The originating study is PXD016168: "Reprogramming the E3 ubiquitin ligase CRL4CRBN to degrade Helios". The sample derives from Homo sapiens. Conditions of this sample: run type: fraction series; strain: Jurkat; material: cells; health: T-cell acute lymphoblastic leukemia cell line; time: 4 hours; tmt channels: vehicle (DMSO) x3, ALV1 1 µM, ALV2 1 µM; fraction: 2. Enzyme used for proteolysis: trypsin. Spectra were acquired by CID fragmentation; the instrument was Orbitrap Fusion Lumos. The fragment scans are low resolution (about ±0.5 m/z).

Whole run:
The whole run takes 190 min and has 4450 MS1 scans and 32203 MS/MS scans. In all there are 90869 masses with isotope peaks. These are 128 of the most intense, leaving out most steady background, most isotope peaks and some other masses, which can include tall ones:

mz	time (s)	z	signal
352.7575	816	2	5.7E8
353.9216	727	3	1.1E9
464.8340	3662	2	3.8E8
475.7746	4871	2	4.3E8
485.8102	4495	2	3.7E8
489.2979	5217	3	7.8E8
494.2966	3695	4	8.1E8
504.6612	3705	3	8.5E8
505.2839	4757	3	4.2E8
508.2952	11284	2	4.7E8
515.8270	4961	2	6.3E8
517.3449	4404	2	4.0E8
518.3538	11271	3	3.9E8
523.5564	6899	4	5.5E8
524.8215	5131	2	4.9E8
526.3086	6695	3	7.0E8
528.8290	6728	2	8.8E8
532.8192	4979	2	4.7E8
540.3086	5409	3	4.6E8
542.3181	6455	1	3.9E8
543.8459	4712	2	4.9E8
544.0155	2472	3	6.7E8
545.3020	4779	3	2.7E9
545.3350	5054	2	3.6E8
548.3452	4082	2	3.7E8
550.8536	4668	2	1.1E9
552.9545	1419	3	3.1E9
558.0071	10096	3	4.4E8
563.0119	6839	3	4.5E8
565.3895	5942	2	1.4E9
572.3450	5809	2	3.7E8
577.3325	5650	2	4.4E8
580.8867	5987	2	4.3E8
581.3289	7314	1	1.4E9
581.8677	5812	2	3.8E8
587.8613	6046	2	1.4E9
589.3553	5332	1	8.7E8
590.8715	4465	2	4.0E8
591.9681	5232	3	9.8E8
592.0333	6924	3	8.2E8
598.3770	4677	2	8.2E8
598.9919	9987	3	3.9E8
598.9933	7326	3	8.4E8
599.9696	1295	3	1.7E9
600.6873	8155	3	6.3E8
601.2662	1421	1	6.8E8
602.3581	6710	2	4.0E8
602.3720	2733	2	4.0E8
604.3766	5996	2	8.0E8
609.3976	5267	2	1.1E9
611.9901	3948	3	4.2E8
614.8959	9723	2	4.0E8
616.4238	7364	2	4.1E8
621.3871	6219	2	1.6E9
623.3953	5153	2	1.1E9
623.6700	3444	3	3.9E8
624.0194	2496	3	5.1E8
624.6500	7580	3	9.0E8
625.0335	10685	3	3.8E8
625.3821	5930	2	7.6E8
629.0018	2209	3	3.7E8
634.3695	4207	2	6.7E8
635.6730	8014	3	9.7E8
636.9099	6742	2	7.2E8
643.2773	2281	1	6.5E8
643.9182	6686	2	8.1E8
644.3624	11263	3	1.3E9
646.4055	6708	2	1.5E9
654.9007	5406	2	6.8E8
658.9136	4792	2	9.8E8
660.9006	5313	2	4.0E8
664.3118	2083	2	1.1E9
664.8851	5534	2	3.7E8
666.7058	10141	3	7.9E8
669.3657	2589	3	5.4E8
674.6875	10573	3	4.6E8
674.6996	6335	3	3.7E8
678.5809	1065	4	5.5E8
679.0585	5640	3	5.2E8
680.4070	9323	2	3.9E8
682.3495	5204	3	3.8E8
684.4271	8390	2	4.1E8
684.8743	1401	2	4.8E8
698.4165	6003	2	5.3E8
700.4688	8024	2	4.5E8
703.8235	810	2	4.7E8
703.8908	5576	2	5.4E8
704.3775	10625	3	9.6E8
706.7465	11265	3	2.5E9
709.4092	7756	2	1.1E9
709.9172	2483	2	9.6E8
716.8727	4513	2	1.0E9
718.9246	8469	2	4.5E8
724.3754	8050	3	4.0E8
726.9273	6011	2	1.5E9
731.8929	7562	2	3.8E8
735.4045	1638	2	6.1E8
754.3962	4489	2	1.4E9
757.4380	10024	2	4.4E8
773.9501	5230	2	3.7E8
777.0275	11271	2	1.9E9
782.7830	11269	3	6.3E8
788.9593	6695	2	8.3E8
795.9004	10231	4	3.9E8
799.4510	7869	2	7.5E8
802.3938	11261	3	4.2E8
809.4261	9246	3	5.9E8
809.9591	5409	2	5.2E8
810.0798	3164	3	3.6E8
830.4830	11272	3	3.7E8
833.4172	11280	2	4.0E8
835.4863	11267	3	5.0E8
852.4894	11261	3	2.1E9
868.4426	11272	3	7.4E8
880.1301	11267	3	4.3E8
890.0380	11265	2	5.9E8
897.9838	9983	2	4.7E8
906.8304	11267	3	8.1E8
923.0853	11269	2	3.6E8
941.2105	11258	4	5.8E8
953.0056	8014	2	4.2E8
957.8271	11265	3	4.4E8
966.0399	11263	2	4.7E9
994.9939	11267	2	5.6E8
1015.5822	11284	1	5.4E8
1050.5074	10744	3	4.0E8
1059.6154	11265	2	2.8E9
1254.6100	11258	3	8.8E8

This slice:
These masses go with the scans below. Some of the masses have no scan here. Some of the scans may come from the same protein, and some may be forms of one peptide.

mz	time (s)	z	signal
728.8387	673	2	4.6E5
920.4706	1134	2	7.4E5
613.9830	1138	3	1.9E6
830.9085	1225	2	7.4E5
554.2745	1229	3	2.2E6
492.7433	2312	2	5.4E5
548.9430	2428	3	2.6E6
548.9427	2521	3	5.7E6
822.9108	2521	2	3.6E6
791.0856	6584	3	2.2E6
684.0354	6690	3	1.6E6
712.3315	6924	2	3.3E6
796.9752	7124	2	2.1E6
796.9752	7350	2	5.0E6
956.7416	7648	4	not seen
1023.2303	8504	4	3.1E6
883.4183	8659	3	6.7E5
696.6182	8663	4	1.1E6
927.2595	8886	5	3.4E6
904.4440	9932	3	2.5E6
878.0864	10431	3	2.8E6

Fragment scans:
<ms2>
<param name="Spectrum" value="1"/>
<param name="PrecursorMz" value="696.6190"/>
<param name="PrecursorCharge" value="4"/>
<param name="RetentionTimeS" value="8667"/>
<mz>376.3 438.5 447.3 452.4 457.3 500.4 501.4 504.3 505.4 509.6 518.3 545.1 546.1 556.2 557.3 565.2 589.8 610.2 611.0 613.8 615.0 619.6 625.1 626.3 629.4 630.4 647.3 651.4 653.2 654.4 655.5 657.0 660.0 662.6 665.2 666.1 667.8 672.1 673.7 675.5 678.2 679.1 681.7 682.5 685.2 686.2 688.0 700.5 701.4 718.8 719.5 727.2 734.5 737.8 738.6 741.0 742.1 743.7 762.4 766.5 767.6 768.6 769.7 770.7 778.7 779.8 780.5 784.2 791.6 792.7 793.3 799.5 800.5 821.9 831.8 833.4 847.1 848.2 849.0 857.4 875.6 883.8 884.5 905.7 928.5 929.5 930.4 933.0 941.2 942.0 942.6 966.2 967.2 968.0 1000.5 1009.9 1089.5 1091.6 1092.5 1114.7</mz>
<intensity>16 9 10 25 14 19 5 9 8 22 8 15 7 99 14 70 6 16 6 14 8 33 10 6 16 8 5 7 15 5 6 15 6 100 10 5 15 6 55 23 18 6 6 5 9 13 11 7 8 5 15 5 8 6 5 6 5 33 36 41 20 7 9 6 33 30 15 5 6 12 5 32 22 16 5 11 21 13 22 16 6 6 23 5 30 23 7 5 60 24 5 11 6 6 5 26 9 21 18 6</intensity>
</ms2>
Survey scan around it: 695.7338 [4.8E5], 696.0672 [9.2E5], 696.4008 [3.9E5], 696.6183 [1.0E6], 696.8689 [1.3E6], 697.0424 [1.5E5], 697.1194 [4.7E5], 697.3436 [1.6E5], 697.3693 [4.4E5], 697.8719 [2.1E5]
Fragment annotation:
mz,ion
500.4,y_4
629.4,y_5
700.5,y_6
799.5,y_7
928.5,y_8
1091.6,y_9
941.2,y_16²⁺
673.7,y_17³⁺
1114.7,y_19²⁺
743.7,y_19³⁺
457.3,b_3
766.5,b_6
452.4,b_7²⁺
509.6,b_8²⁺
545.1,b_9²⁺
778.7,b_13²⁺
847.1,b_14²⁺
565.2,b_14³⁺
619.6,b_15³⁺
662.6,b_16³⁺
762.4,b_19³⁺
501.4,y_4 iso1
630.4,y_5 iso1
767.6,b_6 iso1
929.5,y_8 iso1
1092.5,y_9 iso1
ID: (+229.16)-GGLVPLHNAC(+57.02)SYGHYEVAELLVR, 99%
Source protein: Poly [ADP-ribose] polymerase tankyrase-1 (TNKS, O95271)

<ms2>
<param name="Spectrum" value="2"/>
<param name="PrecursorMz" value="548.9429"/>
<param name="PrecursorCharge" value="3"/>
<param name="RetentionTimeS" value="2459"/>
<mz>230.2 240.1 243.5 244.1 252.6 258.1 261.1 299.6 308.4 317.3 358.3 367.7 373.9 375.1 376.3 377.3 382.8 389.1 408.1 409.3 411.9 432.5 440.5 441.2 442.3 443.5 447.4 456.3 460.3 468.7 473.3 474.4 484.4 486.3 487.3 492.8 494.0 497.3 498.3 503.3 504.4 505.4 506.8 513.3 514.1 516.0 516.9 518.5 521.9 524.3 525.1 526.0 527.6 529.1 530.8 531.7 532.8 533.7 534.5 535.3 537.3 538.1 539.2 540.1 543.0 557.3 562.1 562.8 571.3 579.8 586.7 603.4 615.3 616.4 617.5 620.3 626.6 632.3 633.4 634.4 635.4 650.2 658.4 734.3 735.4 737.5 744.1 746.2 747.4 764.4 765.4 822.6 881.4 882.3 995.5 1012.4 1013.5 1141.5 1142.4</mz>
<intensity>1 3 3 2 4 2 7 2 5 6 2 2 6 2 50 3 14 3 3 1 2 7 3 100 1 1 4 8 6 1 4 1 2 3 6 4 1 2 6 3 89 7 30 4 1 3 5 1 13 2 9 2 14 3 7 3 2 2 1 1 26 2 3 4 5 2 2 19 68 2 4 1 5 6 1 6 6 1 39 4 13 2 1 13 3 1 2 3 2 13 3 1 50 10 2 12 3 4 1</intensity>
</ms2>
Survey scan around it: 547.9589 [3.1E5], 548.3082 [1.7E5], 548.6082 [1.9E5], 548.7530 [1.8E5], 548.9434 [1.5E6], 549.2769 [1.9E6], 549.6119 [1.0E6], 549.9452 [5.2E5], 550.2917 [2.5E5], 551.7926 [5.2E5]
Fragment annotation:
mz,ion
376.3,y_1
504.4,y_2
633.4,y_3
764.4,y_4
382.8,y_4²⁺
513.3,y_6²⁺
473.3,b_2
620.3,b_3
734.3,b_4
881.4,b_5
441.2,b_5²⁺
1012.4,b_6
506.8,b_6²⁺
1141.5,b_7
571.3,b_7²⁺
486.3,y_2-H2O
487.3,y_2-NH3
615.3,y_3-H2O
635.4,b_8²⁺ or y_8-H2O²⁺
377.3,y_1 iso1
474.4,b_2 iso1
505.4,y_2 iso1
634.4,y_3 iso1
735.4,b_4 iso1
765.4,y_4 iso1
882.3,b_5 iso1
1013.5,b_6 iso1
1142.4,b_7 iso1
ID: (+229.16)-QDFNM(+15.99)MEQK(+229.16), 99%
Source protein: Alpha-adducin (ADD1, P35611)

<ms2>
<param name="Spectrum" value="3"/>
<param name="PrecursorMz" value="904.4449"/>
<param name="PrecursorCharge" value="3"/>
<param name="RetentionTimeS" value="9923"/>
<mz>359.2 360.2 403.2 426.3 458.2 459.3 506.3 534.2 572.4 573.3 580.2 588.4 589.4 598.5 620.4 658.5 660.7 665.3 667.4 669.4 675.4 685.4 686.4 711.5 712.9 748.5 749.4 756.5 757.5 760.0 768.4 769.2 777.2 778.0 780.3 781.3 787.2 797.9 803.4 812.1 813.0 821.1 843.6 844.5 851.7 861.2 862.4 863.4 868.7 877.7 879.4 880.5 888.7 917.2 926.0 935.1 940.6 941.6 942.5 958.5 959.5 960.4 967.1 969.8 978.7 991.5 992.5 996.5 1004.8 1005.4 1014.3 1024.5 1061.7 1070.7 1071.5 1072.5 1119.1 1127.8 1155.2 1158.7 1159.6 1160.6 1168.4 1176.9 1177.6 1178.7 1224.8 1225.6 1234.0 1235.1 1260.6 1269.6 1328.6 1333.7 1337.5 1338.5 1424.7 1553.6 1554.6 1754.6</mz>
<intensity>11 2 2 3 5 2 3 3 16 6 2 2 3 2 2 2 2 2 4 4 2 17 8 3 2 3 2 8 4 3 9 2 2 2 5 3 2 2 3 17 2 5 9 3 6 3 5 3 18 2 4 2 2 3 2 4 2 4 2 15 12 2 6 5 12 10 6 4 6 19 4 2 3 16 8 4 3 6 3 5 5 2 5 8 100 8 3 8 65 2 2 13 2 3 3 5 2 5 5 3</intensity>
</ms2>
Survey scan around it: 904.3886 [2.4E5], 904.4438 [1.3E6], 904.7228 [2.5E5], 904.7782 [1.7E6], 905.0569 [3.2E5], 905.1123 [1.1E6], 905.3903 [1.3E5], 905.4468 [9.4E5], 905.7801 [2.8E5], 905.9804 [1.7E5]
Fragment annotation:
mz,ion
359.2,y_3
458.2,y_4
572.4,y_5
685.4,y_6
756.5,y_7
843.6,y_8
958.5,y_9
1158.7,y_11
506.3,b_2
620.4,b_3
748.5,b_4
862.4,b_5
991.5,b_6
1177.6,b_8
1337.5,b_9
1424.7,b_10
1553.6,b_11
935.1,b_14²⁺
978.7,b_15²⁺
1070.7,b_17²⁺
1176.9,b_19²⁺
1234.0,b_20²⁺
667.4,y_6-H2O
1159.6,b_8-H2O
812.1,b_12-H2O²⁺
868.7,b_13-H2O²⁺
1005.4,b_16-H2O²⁺ or b_16-NH3²⁺
360.2,y_3 iso1
459.3,y_4 iso1
573.3,y_5 iso1
686.4,y_6 iso1
757.5,y_7 iso1
863.4,b_5 iso1
992.5,b_6 iso1
1160.6,b_8-H2O iso1
1178.7,b_8 iso1
1554.6,b_11 iso1
ID: (+229.16)-YLNQNEGEC(+57.02)SESLDSALNVLAR, 99%
Source protein: Zinc finger C3H1 domain-containing protein (ZFC3H1, O60293)

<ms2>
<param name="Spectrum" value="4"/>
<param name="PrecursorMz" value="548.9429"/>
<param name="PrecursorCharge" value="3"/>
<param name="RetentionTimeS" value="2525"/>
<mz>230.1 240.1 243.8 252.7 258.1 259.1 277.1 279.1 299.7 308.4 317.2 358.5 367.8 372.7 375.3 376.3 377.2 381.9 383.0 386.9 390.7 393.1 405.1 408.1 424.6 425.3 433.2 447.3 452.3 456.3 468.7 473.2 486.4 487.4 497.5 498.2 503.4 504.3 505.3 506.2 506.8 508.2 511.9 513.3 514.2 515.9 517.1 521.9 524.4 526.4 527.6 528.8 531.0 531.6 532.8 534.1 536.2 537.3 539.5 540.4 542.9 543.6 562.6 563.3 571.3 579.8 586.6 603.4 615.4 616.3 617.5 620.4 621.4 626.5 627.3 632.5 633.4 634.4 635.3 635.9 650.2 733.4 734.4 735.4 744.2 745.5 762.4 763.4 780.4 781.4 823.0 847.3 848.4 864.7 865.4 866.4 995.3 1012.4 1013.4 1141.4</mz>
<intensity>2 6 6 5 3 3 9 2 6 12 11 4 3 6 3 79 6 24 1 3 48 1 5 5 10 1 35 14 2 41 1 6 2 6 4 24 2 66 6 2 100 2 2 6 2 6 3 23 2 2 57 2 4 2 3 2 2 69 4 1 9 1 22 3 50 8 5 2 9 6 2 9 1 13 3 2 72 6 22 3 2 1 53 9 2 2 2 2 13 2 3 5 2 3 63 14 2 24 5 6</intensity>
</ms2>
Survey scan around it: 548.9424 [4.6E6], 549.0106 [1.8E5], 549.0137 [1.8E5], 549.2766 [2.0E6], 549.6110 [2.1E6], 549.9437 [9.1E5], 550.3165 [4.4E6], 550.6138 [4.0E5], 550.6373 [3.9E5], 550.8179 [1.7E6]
Same precursor as scan 2. A modification may sit on another residue here, which would move the fragments between the two sites. Recurring here: that scan's b_6, b_6²⁺, b_7, b_7²⁺, y_1, y_2, y_3 and y_6²⁺.
Fragment annotation:
mz,ion
376.3,y_1
504.3,y_2
252.7,y_2²⁺
633.4,y_3
317.2,y_3²⁺
780.4,y_4
390.7,y_4²⁺
456.3,y_5²⁺
513.3,y_6²⁺
473.2,b_2
620.4,b_3
734.4,b_4
367.8,b_4²⁺
865.4,b_5
433.2,b_5²⁺
1012.4,b_6
506.8,b_6²⁺
1141.4,b_7
571.3,b_7²⁺
486.4,y_2-H2O
615.4,y_3-H2O
762.4,y_4-H2O
381.9,y_4-H2O²⁺
447.3,y_5-H2O²⁺
626.5,b_8-H2O²⁺
498.2,b_6-H2O²⁺ or b_6-NH3²⁺
635.3,b_8²⁺ or y_8-H2O²⁺
542.9,p-H2O³⁺
377.2,y_1 iso1
505.3,y_2 iso1
621.4,b_3 iso1
634.4,y_3 iso1
735.4,b_4 iso1
781.4,y_4 iso1
866.4,b_5 iso1
1013.4,b_6 iso1
ID: (+229.16)-QDFNMM(+15.99)EQK(+229.16), 99%
Source protein: Alpha-adducin (ADD1, P35611)

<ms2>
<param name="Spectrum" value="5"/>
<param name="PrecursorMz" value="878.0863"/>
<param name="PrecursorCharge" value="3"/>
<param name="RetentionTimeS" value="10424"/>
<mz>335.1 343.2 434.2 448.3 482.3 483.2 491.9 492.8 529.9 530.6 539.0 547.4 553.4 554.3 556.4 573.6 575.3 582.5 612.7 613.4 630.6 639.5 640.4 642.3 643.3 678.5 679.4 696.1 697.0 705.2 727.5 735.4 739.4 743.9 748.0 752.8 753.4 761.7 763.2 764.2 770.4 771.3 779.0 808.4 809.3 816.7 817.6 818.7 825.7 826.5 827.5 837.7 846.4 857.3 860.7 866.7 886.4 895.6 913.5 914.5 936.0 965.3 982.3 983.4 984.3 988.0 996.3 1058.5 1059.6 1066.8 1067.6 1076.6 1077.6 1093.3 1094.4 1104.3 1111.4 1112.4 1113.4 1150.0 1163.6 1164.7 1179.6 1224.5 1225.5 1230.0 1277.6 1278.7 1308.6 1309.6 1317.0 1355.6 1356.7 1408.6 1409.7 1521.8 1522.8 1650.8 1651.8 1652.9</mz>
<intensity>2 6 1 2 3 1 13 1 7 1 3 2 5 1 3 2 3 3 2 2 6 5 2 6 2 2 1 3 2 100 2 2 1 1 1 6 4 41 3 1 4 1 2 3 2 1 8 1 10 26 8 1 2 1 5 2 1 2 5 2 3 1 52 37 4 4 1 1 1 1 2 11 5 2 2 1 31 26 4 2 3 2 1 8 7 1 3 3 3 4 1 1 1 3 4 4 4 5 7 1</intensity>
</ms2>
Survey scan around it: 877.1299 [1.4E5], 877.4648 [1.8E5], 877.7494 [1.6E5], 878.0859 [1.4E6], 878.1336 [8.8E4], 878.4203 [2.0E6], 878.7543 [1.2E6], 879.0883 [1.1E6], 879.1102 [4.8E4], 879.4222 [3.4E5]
Fragment annotation:
mz,ion
482.3,y_3
642.3,y_4
982.3,y_7
491.9,y_7²⁺
1111.4,y_8
1224.5,y_9
678.5,y_10²⁺
343.2,b_1
553.4,b_3
640.4,b_4
826.5,b_6
913.5,b_7
1076.6,b_8
1163.6,b_9
1277.6,b_10
639.5,b_10²⁺
1408.6,b_11
705.2,b_11²⁺
1521.8,b_12
761.7,b_12²⁺
1650.8,b_13
825.7,b_13²⁺
1093.3,y_8-H2O
895.6,b_7-H2O
554.3,b_3 iso1
643.3,y_4 iso1
827.5,b_6 iso1
914.5,b_7 iso1
983.4,y_7 iso1
1077.6,b_8 iso1
1112.4,y_8 iso1
1164.7,b_9 iso1
1225.5,y_9 iso1
1522.8,b_12 iso1
ID: (+229.16)-LPLSSVSYSNMIEPDQC(+57.02)FC(+57.02)R, 99%
Source protein: Zinc finger C3H1 domain-containing protein (ZFC3H1, O60293)

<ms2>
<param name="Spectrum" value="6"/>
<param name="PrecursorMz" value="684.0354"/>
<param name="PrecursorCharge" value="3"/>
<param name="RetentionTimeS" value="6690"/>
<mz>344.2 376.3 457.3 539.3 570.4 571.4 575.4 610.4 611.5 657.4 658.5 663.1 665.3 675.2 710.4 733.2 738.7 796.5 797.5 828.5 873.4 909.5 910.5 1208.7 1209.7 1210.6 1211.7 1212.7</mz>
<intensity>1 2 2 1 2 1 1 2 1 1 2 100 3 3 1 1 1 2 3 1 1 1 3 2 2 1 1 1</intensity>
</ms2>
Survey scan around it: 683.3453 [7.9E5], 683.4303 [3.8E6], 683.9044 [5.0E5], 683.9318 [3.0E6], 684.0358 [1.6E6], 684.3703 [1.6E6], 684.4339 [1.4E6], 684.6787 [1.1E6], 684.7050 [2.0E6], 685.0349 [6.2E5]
Fragment annotation: no assignments
ID: no peptide assigned

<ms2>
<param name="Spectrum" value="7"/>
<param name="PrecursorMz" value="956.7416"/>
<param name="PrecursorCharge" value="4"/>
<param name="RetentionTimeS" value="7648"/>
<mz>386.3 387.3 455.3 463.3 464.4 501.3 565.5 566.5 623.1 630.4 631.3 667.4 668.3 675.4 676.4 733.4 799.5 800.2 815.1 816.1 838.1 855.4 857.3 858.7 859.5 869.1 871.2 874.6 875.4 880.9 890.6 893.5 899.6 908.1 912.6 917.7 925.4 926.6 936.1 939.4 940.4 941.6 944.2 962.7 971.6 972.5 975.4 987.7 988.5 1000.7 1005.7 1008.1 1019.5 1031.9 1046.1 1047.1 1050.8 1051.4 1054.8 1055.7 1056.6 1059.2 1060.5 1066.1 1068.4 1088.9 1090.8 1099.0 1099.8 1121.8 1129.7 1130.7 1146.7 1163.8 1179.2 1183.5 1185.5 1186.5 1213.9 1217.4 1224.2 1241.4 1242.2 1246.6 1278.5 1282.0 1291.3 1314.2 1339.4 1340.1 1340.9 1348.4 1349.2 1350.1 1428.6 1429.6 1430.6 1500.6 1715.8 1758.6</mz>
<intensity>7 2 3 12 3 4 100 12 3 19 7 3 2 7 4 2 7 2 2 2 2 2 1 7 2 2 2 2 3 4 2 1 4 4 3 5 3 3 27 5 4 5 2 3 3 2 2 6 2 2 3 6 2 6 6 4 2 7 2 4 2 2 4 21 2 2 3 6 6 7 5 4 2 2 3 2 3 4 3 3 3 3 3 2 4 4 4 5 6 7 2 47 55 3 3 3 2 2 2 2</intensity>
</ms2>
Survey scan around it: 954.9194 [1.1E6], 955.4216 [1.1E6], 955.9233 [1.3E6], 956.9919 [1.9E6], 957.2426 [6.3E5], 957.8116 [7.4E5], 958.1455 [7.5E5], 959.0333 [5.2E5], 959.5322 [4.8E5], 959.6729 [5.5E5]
Fragment annotation:
mz,ion
463.3,y_2
675.4,y_4
1129.7,y_6
565.5,y_6²⁺
501.3,b_3
630.4,b_4
939.4,b_7
1185.5,b_9
1428.6,b_11
926.6,b_15²⁺
1348.4,b_23²⁺
464.4,y_2 iso1
631.3,b_4 iso1
676.4,y_4 iso1
940.4,b_7 iso1
1130.7,y_6 iso1
1429.6,b_11 iso1
ID: (+229.16)-SALEPPDMDQDAQSHASVSWVVDPK(+229.16)PDSK(+229.16), 99%
Source protein: Ankyrin repeat and SAM domain-containing protein 1A (ANKS1A, Q92625)

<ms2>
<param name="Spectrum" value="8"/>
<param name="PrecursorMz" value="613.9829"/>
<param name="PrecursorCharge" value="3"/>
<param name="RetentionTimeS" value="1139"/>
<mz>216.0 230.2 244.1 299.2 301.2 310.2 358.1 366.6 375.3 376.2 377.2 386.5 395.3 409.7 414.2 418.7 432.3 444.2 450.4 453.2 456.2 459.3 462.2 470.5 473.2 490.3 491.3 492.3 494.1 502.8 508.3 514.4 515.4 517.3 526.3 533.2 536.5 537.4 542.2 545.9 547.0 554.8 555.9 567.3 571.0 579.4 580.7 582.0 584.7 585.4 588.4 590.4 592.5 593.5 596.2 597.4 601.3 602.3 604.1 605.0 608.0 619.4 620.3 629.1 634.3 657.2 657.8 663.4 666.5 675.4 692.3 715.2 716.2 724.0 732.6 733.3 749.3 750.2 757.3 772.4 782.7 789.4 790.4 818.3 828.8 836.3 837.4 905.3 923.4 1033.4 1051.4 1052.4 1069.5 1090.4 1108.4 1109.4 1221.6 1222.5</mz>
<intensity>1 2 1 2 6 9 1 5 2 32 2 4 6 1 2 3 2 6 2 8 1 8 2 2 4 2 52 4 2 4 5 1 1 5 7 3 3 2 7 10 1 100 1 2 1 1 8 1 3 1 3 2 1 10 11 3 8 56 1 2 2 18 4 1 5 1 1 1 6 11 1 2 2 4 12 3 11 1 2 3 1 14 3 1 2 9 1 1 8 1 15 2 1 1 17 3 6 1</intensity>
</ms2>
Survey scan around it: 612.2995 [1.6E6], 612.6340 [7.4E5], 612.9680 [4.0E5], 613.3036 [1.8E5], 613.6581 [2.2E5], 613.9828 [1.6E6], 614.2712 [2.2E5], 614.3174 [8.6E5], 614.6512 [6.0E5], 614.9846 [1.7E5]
Fragment annotation:
mz,ion
376.2,y_1
491.3,y_2
619.4,y_3
310.2,y_3²⁺
789.4,y_5
395.3,y_5²⁺
459.3,y_6²⁺
502.8,y_7²⁺
533.2,b_3
634.3,b_4
749.3,b_5
836.3,b_6
418.7,b_6²⁺
923.4,b_7
1051.4,b_8
526.3,b_8²⁺
1108.4,b_9
554.8,b_9²⁺
1221.6,b_10
675.4,b_11²⁺
473.2,y_2-H2O
601.3,y_3-H2O
772.4,y_5-NH3
453.2,b_7-H2O²⁺
517.3,b_8-H2O²⁺
545.9,b_9-H2O²⁺
602.3,b_10-H2O²⁺ or y_3-NH3
732.6,b_12²⁺ or y_4
377.2,y_1 iso1
492.3,y_2 iso1
620.3,y_3 iso1
750.2,b_5 iso1
790.4,y_5 iso1
837.4,b_6 iso1
1052.4,b_8 iso1
1109.4,b_9 iso1
1222.5,b_10 iso1
ID: (+229.16)-SDTTDSSQGLQDK(+229.16), 99%
Source protein: Zinc finger C3H1 domain-containing protein (ZFC3H1, O60293)

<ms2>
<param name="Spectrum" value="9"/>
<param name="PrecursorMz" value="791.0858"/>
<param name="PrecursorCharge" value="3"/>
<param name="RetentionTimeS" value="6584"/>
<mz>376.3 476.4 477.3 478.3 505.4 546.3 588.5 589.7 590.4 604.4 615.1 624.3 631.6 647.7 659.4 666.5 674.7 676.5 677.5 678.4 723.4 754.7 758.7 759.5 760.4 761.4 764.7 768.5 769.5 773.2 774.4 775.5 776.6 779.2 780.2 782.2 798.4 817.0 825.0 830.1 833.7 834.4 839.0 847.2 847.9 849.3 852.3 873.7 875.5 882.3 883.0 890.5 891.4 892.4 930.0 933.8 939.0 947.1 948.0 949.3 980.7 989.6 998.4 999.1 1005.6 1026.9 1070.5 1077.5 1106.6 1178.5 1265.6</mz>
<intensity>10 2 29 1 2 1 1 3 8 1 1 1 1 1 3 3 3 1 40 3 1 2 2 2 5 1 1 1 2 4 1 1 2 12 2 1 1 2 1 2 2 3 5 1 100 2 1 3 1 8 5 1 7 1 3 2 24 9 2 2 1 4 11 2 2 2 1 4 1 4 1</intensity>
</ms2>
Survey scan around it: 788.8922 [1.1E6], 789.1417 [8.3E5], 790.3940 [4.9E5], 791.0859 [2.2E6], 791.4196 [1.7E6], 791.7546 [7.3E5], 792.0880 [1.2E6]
Fragment annotation:
mz,ion
376.3,y_1
477.3,y_2
590.4,y_3
677.5,y_4
776.6,y_5
834.4,b_5
1077.5,b_7
1178.5,b_8
589.7,b_8²⁺
847.9,b_13²⁺
891.4,b_14²⁺
998.4,b_16²⁺
659.4,y_4-H2O
760.4,y_12-H2O²⁺
674.7,b_10-H2O²⁺
839.0,b_13-H2O²⁺
882.3,b_14-H2O²⁺
939.0,b_15-H2O²⁺
989.6,b_16-H2O²⁺
478.3,y_2 iso1
678.4,y_4 iso1
ID: (+229.16)-TLNFEDQTSTDNVSITK(+229.16), 99%
Source protein: Zinc finger C3H1 domain-containing protein (ZFC3H1, O60293)

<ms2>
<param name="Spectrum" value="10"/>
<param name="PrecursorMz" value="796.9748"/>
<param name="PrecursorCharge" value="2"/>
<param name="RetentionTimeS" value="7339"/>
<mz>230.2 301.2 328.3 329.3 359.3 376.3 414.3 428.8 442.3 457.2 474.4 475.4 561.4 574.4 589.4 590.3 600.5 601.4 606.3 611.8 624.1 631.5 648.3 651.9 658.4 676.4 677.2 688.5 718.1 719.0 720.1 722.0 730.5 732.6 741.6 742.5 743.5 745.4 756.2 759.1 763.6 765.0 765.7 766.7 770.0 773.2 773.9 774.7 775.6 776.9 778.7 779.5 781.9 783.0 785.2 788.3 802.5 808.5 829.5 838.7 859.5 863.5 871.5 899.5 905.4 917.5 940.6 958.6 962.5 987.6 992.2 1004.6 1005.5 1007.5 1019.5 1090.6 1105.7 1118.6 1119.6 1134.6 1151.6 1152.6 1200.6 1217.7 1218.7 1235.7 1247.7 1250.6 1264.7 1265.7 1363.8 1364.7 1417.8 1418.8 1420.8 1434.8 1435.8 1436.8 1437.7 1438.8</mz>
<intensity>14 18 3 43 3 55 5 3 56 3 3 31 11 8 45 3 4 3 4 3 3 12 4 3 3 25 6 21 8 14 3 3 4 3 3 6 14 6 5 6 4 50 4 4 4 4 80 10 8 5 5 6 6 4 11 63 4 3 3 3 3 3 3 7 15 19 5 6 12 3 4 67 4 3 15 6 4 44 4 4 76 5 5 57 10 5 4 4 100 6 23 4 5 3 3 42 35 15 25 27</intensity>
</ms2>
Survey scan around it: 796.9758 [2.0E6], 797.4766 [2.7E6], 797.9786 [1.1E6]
Fragment annotation:
mz,ion
376.3,y_1
475.4,y_2
574.4,y_3
631.5,y_4
688.5,y_5
802.5,y_6
917.5,y_7
1004.6,y_8
1151.6,y_9
1264.7,y_10
329.3,b_1
442.3,b_2
589.4,b_3
676.4,b_4
905.4,b_6
962.5,b_7
1019.5,b_8
1118.6,b_9
1217.7,b_10
359.3,y_1-NH3
899.5,y_7-H2O
1134.6,y_9-NH3
1247.7,y_10-NH3
658.4,b_4-H2O
1200.6,b_10-NH3
301.2,a_1
414.3,a_2
561.4,a_3
1090.6,a_9
788.3,p-H2O²⁺
590.3,b_3 iso1
677.2,b_4 iso1
1005.5,y_8 iso1
1119.6,b_9 iso1
1152.6,y_9 iso1
1218.7,b_10 iso1
1265.7,y_10 iso1
ID: (+229.16)-VLFSS(+27.99)NGGVVK(+229.16), 90%
Source protein: Polypyrimidine tract-binding protein 1 (PTBP1, P26599)

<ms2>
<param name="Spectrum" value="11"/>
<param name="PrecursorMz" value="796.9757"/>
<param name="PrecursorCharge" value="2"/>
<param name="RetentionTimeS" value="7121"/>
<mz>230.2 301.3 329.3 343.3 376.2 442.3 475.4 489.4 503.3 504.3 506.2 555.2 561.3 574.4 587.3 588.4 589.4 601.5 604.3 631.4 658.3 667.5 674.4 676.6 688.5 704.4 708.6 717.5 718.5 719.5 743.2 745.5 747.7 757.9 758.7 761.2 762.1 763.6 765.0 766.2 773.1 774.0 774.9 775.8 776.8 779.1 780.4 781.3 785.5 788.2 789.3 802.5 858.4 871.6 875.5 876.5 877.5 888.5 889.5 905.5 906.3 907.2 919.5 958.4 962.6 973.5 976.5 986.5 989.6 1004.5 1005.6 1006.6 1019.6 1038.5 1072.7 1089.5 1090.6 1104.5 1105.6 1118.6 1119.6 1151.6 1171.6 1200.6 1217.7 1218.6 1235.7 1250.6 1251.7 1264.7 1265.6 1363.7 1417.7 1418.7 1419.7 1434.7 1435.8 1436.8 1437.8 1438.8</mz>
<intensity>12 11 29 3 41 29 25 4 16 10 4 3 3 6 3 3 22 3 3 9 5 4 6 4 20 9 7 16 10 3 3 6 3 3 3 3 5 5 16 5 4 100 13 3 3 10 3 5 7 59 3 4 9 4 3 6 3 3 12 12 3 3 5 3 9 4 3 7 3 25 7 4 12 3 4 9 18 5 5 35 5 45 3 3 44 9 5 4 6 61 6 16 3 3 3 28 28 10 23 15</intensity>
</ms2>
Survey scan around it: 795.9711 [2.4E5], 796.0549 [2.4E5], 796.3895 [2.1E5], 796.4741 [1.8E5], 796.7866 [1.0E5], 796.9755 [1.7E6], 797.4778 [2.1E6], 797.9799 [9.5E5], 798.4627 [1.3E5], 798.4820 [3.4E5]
Same precursor as scan 10, but 4 min earlier. A modification may sit on another residue here, which would move the fragments between the two sites. Recurring here: that scan's y_2, y_3, y_4, y_5, y_6, y_8, y_9 and y_10.
Fragment annotation:
mz,ion
376.2,y_1
475.4,y_2
574.4,y_3
631.4,y_4
688.5,y_5
802.5,y_6
889.5,y_7
1004.5,y_8
503.3,y_8²⁺
1151.6,y_9
1264.7,y_10
329.3,b_1
442.3,b_2
589.4,b_3
704.4,b_4
905.5,b_6
962.6,b_7
1019.6,b_8
1118.6,b_9
1217.7,b_10
785.5,y_6-NH3
871.6,y_7-H2O
986.5,y_8-H2O
888.5,b_6-NH3
1200.6,b_10-NH3
301.3,a_1
561.3,a_3
1090.6,a_9
788.2,p-H2O²⁺
906.3,b_6 iso1
1005.6,y_8 iso1
1119.6,b_9 iso1
1218.6,b_10 iso1
1265.6,y_10 iso1
ID: (+229.16)-VLFS(+27.99)SNGGVVK(+229.16), 85%; none of these, 15%
Source protein: Polypyrimidine tract-binding protein 1 (PTBP1, P26599)

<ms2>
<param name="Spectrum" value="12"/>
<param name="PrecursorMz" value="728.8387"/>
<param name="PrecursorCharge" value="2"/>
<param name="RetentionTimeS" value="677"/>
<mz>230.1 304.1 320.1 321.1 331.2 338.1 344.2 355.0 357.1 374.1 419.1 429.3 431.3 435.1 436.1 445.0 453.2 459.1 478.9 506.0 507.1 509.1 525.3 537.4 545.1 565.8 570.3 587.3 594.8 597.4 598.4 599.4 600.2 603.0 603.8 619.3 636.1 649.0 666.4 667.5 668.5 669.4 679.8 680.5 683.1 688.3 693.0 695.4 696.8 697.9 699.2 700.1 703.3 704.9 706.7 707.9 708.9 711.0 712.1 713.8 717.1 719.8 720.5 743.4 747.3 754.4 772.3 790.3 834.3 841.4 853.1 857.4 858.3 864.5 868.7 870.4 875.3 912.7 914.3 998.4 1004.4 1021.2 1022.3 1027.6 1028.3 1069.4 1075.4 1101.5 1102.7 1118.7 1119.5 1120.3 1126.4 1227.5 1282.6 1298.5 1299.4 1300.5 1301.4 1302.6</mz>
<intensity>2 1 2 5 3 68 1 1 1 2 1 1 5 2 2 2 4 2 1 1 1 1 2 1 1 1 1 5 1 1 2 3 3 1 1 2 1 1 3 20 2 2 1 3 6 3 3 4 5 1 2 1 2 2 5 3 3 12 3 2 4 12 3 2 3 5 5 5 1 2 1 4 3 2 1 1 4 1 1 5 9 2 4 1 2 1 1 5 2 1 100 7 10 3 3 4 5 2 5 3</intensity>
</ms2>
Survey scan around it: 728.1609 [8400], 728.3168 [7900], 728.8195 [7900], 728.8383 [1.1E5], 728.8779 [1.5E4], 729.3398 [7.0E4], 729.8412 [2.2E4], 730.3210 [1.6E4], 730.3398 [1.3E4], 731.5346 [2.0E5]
Fragment annotation:
mz,ion
338.1,y_2
453.2,y_3
998.4,y_8
1126.4,y_10
331.2,b_1
587.3,b_5
747.3,b_6
875.3,b_7
1004.4,b_8
1119.5,b_9
1282.6,b_10
320.1,y_2-H2O
321.1,y_2-NH3
857.4,b_7-H2O
1101.5,b_9-H2O
431.3,a_3
719.8,p-H2O²⁺
1120.3,b_9 iso1
ID: (+229.16)-TGAGAC(+57.02)QEDYR, 99%
Source protein: GTPase IMAP family member 5 (GIMAP5, Q96F15)

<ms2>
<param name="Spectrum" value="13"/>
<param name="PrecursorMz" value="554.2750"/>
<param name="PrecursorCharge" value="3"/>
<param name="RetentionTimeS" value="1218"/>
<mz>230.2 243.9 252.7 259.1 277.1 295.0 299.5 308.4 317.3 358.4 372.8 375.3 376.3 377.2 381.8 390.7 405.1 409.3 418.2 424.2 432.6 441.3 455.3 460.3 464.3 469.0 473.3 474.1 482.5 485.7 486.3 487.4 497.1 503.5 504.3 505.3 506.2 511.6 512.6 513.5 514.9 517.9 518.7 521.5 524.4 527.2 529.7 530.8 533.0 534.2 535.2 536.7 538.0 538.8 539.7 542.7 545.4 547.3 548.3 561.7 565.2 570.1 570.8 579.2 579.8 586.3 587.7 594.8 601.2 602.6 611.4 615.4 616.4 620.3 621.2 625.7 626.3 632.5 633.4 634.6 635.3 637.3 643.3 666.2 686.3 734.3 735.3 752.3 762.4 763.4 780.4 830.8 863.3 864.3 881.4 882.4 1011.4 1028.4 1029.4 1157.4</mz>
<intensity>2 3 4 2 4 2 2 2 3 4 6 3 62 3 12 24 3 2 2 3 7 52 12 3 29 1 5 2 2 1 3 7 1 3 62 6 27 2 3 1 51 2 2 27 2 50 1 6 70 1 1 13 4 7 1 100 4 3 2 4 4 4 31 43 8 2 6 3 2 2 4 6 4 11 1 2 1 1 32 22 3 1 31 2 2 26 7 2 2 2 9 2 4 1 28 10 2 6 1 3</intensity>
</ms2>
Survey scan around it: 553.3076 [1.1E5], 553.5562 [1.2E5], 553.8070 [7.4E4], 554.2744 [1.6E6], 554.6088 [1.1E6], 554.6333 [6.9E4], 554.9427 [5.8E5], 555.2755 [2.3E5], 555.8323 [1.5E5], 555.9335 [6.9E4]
Against scan 2, this peptide measures about 16.00 Da heavier. Shared peaks include that scan's b_2, b_3, b_4, b_5, b_5²⁺, y_1, y_2 and y_3. Shifted by that mass, divided by the ion's charge: scan 2's b_6 to 1028.4, b_6²⁺ to 514.9, b_7 to 1157.4, b_7²⁺ to 579.2, y_4 to 780.4.
Fragment annotation:
mz,ion
376.3,y_1
504.3,y_2
252.7,y_2²⁺
633.4,y_3
780.4,y_4
390.7,y_4²⁺
464.3,y_5²⁺
521.5,y_6²⁺
594.8,y_7²⁺
473.3,b_2
620.3,b_3
734.3,b_4
881.4,b_5
441.3,b_5²⁺
1028.4,b_6
514.9,b_6²⁺
1157.4,b_7
579.2,b_7²⁺
643.3,b_8²⁺
486.3,y_2-H2O
615.4,y_3-H2O
381.8,y_4-H2O²⁺
863.3,b_5-H2O
455.3,y_5-H2O²⁺ or b_2-H2O
377.2,y_1 iso1
474.1,b_2 iso1
505.3,y_2 iso1
621.2,b_3 iso1
735.3,b_4 iso1
882.4,b_5 iso1
1029.4,b_6 iso1
ID: (+229.16)-QDFNM(+15.99)M(+15.99)EQK(+229.16), 99%
Source protein: Alpha-adducin (ADD1, P35611)

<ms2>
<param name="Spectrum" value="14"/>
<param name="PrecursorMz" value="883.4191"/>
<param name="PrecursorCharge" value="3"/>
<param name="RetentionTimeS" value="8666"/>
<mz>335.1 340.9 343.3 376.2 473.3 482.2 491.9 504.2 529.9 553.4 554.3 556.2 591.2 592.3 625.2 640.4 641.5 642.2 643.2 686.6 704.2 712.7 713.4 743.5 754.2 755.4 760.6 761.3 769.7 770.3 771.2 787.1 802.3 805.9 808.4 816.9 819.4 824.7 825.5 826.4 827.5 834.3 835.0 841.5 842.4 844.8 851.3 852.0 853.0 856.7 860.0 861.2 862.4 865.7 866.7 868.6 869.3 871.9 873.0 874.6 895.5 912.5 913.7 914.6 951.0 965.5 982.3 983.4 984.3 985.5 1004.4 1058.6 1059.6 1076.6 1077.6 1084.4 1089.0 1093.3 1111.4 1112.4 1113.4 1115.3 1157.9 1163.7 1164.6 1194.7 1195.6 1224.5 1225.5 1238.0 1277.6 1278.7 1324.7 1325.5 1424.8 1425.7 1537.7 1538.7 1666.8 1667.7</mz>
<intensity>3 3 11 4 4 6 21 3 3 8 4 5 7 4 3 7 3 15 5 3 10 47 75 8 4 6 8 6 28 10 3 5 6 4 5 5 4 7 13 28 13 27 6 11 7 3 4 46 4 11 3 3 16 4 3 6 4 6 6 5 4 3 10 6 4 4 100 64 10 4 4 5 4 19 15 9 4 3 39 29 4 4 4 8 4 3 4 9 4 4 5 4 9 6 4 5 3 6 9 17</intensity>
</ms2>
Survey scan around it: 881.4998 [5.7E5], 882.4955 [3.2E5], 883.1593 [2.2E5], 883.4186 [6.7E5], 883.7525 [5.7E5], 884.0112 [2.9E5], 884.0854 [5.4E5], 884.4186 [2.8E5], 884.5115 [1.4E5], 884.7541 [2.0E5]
Against scan 5, this peptide measures about 16.00 Da heavier. Recurring here: scan 5's b_8, b_9, y_3, y_4, y_7, y_7²⁺, y_8 and y_9. Shifted by that mass, divided by the ion's charge: that scan's b_11 to 1424.8, b_11²⁺ to 712.7, b_12²⁺ to 769.7, b_13 to 1666.8.
Fragment annotation:
mz,ion
335.1,y_2
482.2,y_3
642.2,y_4
770.3,y_5
982.3,y_7
491.9,y_7²⁺
1111.4,y_8
556.2,y_8²⁺
1224.5,y_9
743.5,y_11²⁺
343.3,b_1
553.4,b_3
640.4,b_4
826.4,b_6
913.7,b_7
1076.6,b_8
1163.7,b_9
1424.8,b_11
712.7,b_11²⁺
769.7,b_12²⁺
1666.8,b_13
834.3,b_13²⁺
1084.4,b_17²⁺
625.2,y_4-NH3
895.5,b_7-H2O
1058.6,b_8-H2O
760.6,b_12-H2O²⁺
554.3,b_3 iso1
641.5,b_4 iso1
643.2,y_4 iso1
771.2,y_5 iso1
827.5,b_6 iso1
914.6,b_7 iso1
983.4,y_7 iso1
1059.6,b_8-H2O iso1
1077.6,b_8 iso1
1112.4,y_8 iso1
1164.6,b_9 iso1
1225.5,y_9 iso1
ID: (+229.16)-LPLSSVSYSNM(+15.99)IEPDQC(+57.02)FC(+57.02)R, 99%
Source protein: Zinc finger C3H1 domain-containing protein (ZFC3H1, O60293)

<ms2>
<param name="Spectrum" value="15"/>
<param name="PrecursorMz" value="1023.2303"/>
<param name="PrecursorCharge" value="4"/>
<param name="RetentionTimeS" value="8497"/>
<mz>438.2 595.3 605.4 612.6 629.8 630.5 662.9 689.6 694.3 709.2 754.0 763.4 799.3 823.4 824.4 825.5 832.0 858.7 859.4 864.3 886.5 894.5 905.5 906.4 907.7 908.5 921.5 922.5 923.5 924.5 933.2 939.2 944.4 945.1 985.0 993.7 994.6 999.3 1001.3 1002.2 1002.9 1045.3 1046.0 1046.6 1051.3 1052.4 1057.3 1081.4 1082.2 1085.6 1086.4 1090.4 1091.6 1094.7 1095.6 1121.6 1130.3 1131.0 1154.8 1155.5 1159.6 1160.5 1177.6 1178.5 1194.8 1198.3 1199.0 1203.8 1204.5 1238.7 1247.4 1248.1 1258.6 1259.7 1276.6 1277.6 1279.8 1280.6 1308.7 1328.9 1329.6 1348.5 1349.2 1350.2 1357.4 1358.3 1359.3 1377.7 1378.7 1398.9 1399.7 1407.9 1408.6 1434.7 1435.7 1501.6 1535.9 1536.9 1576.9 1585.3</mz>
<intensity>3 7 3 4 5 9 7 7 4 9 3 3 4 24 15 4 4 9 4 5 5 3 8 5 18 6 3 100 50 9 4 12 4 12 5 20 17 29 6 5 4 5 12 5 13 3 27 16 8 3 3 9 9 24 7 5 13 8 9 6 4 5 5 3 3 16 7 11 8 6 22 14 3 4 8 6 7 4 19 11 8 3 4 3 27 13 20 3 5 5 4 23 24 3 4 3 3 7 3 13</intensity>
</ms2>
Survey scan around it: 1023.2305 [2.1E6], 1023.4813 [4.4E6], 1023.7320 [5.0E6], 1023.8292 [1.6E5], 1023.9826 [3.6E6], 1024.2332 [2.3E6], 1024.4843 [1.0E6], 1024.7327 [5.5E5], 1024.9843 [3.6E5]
Fragment annotation:
mz,ion
1408.6,y_9
993.7,y_15²⁺
1094.7,y_17²⁺
1203.8,y_19²⁺
1247.4,y_20²⁺
1328.9,y_21²⁺
1357.4,y_22²⁺
1407.9,y_23²⁺
595.3,b_3
694.3,b_4
823.4,b_5
922.5,b_6
1090.4,b_8
1177.6,b_9
1276.6,b_10
1377.7,b_11
1434.7,b_12
1154.8,y_19-H3PO4²⁺
1279.8,y_21-H3PO4²⁺
1159.6,b_9-H2O
1258.6,b_10-H2O
1081.4,b_19²⁺ or y_18-H3PO4²⁺
1130.3,y_18²⁺ or b_20-H2O²⁺
1198.3,y_20-H3PO4²⁺ or y_31-H2O³⁺
824.4,b_5 iso1
923.5,b_6 iso1
1178.5,b_9 iso1
1277.6,b_10 iso1
ID: (+229.16)-YSDVEVPASVTGYSFASDGDSGTC(+57.02)S(+79.97)PLRHSFQK(+229.16), 40%; (+229.16)-YSDVEVPASVTGYSFASDGDSGTC(+57.02)SPLRHS(+79.97)FQK(+229.16), 25%; (+229.16)-YSDVEVPASVTGYSFASDGDS(+79.97)GTC(+57.02)SPLRHSFQK(+229.16), 20%; (+229.16)-YSDVEVPASVTGYSFASDGDSGT(+79.97)C(+57.02)SPLRHSFQK(+229.16), 5%
Source protein: Alpha-adducin (ADD1, P35611)

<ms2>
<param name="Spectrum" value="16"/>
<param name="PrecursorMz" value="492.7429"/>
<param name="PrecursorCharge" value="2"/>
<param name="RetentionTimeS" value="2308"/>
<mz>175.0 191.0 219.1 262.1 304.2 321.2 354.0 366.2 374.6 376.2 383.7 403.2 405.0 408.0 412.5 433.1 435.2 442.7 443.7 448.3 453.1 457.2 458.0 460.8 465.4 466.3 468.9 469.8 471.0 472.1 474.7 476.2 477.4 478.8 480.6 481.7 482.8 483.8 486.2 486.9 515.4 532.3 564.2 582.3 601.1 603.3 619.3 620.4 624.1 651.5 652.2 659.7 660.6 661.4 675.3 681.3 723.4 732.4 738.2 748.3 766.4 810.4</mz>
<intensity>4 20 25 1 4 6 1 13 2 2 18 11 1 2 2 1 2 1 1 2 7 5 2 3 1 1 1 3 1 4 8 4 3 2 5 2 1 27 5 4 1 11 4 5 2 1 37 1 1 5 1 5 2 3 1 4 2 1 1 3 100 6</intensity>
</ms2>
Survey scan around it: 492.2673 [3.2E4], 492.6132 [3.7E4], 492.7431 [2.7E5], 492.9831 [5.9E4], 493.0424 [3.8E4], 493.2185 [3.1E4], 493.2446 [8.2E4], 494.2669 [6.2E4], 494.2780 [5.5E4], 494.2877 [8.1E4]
Fragment annotation: no assignments
ID: no confident match

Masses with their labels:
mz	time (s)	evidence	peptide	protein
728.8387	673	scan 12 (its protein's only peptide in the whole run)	(+229.16)-TGAGAC(+57.02)QEDYR	GIMAP5 (rests on one peptide)
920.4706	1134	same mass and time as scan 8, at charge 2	(+229.16)-SDTTDSSQGLQDK(+229.16)	ZFC3H1
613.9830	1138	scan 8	(+229.16)-SDTTDSSQGLQDK(+229.16)	ZFC3H1
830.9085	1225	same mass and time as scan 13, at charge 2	(+229.16)-QDFNM(+15.99)M(+15.99)EQK(+229.16)	ADD1
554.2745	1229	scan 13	(+229.16)-QDFNM(+15.99)M(+15.99)EQK(+229.16)	ADD1
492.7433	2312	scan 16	unknown	-
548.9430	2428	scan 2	(+229.16)-QDFNM(+15.99)MEQK(+229.16)	ADD1
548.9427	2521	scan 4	(+229.16)-QDFNMM(+15.99)EQK(+229.16)	ADD1
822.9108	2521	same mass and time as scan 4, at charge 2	(+229.16)-QDFNMM(+15.99)EQK(+229.16)	ADD1
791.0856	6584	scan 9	(+229.16)-TLNFEDQTSTDNVSITK(+229.16)	ZFC3H1
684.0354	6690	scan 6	unknown	-
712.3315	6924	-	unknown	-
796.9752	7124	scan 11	(+229.16)-VLFS(+27.99)SNGGVVK(+229.16)	PTBP1
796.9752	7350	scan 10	(+229.16)-VLFSS(+27.99)NGGVVK(+229.16)	PTBP1
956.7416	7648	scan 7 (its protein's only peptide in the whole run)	(+229.16)-SALEPPDMDQDAQSHASVSWVVDPK(+229.16)PDSK(+229.16)	ANKS1A (rests on one peptide)
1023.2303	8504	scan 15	(+229.16)-YSDVEVPASVTGYSFASDGDSGTC(+57.02)S(+79.97)PLRHSFQK(+229.16) (site uncertain)	ADD1
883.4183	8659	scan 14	(+229.16)-LPLSSVSYSNM(+15.99)IEPDQC(+57.02)FC(+57.02)R	ZFC3H1
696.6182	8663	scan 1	(+229.16)-GGLVPLHNAC(+57.02)SYGHYEVAELLVR	TNKS
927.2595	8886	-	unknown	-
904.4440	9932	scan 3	(+229.16)-YLNQNEGEC(+57.02)SESLDSALNVLAR	ZFC3H1
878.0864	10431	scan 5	(+229.16)-LPLSSVSYSNMIEPDQC(+57.02)FC(+57.02)R	ZFC3H1

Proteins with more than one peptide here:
- Scans 2, 4, 13 and 15: 2 peptides of Alpha-adducin (ADD1, P35611). These scans cover residues 47-55 and 407-439 of its 737 residues.
- Scans 3, 5, 8, 9 and 14: 4 peptides of Zinc finger C3H1 domain-containing protein (ZFC3H1, O60293). These scans cover residues 263-279, 331-343, 1168-1187 and 1371-1392 of its 1989 residues.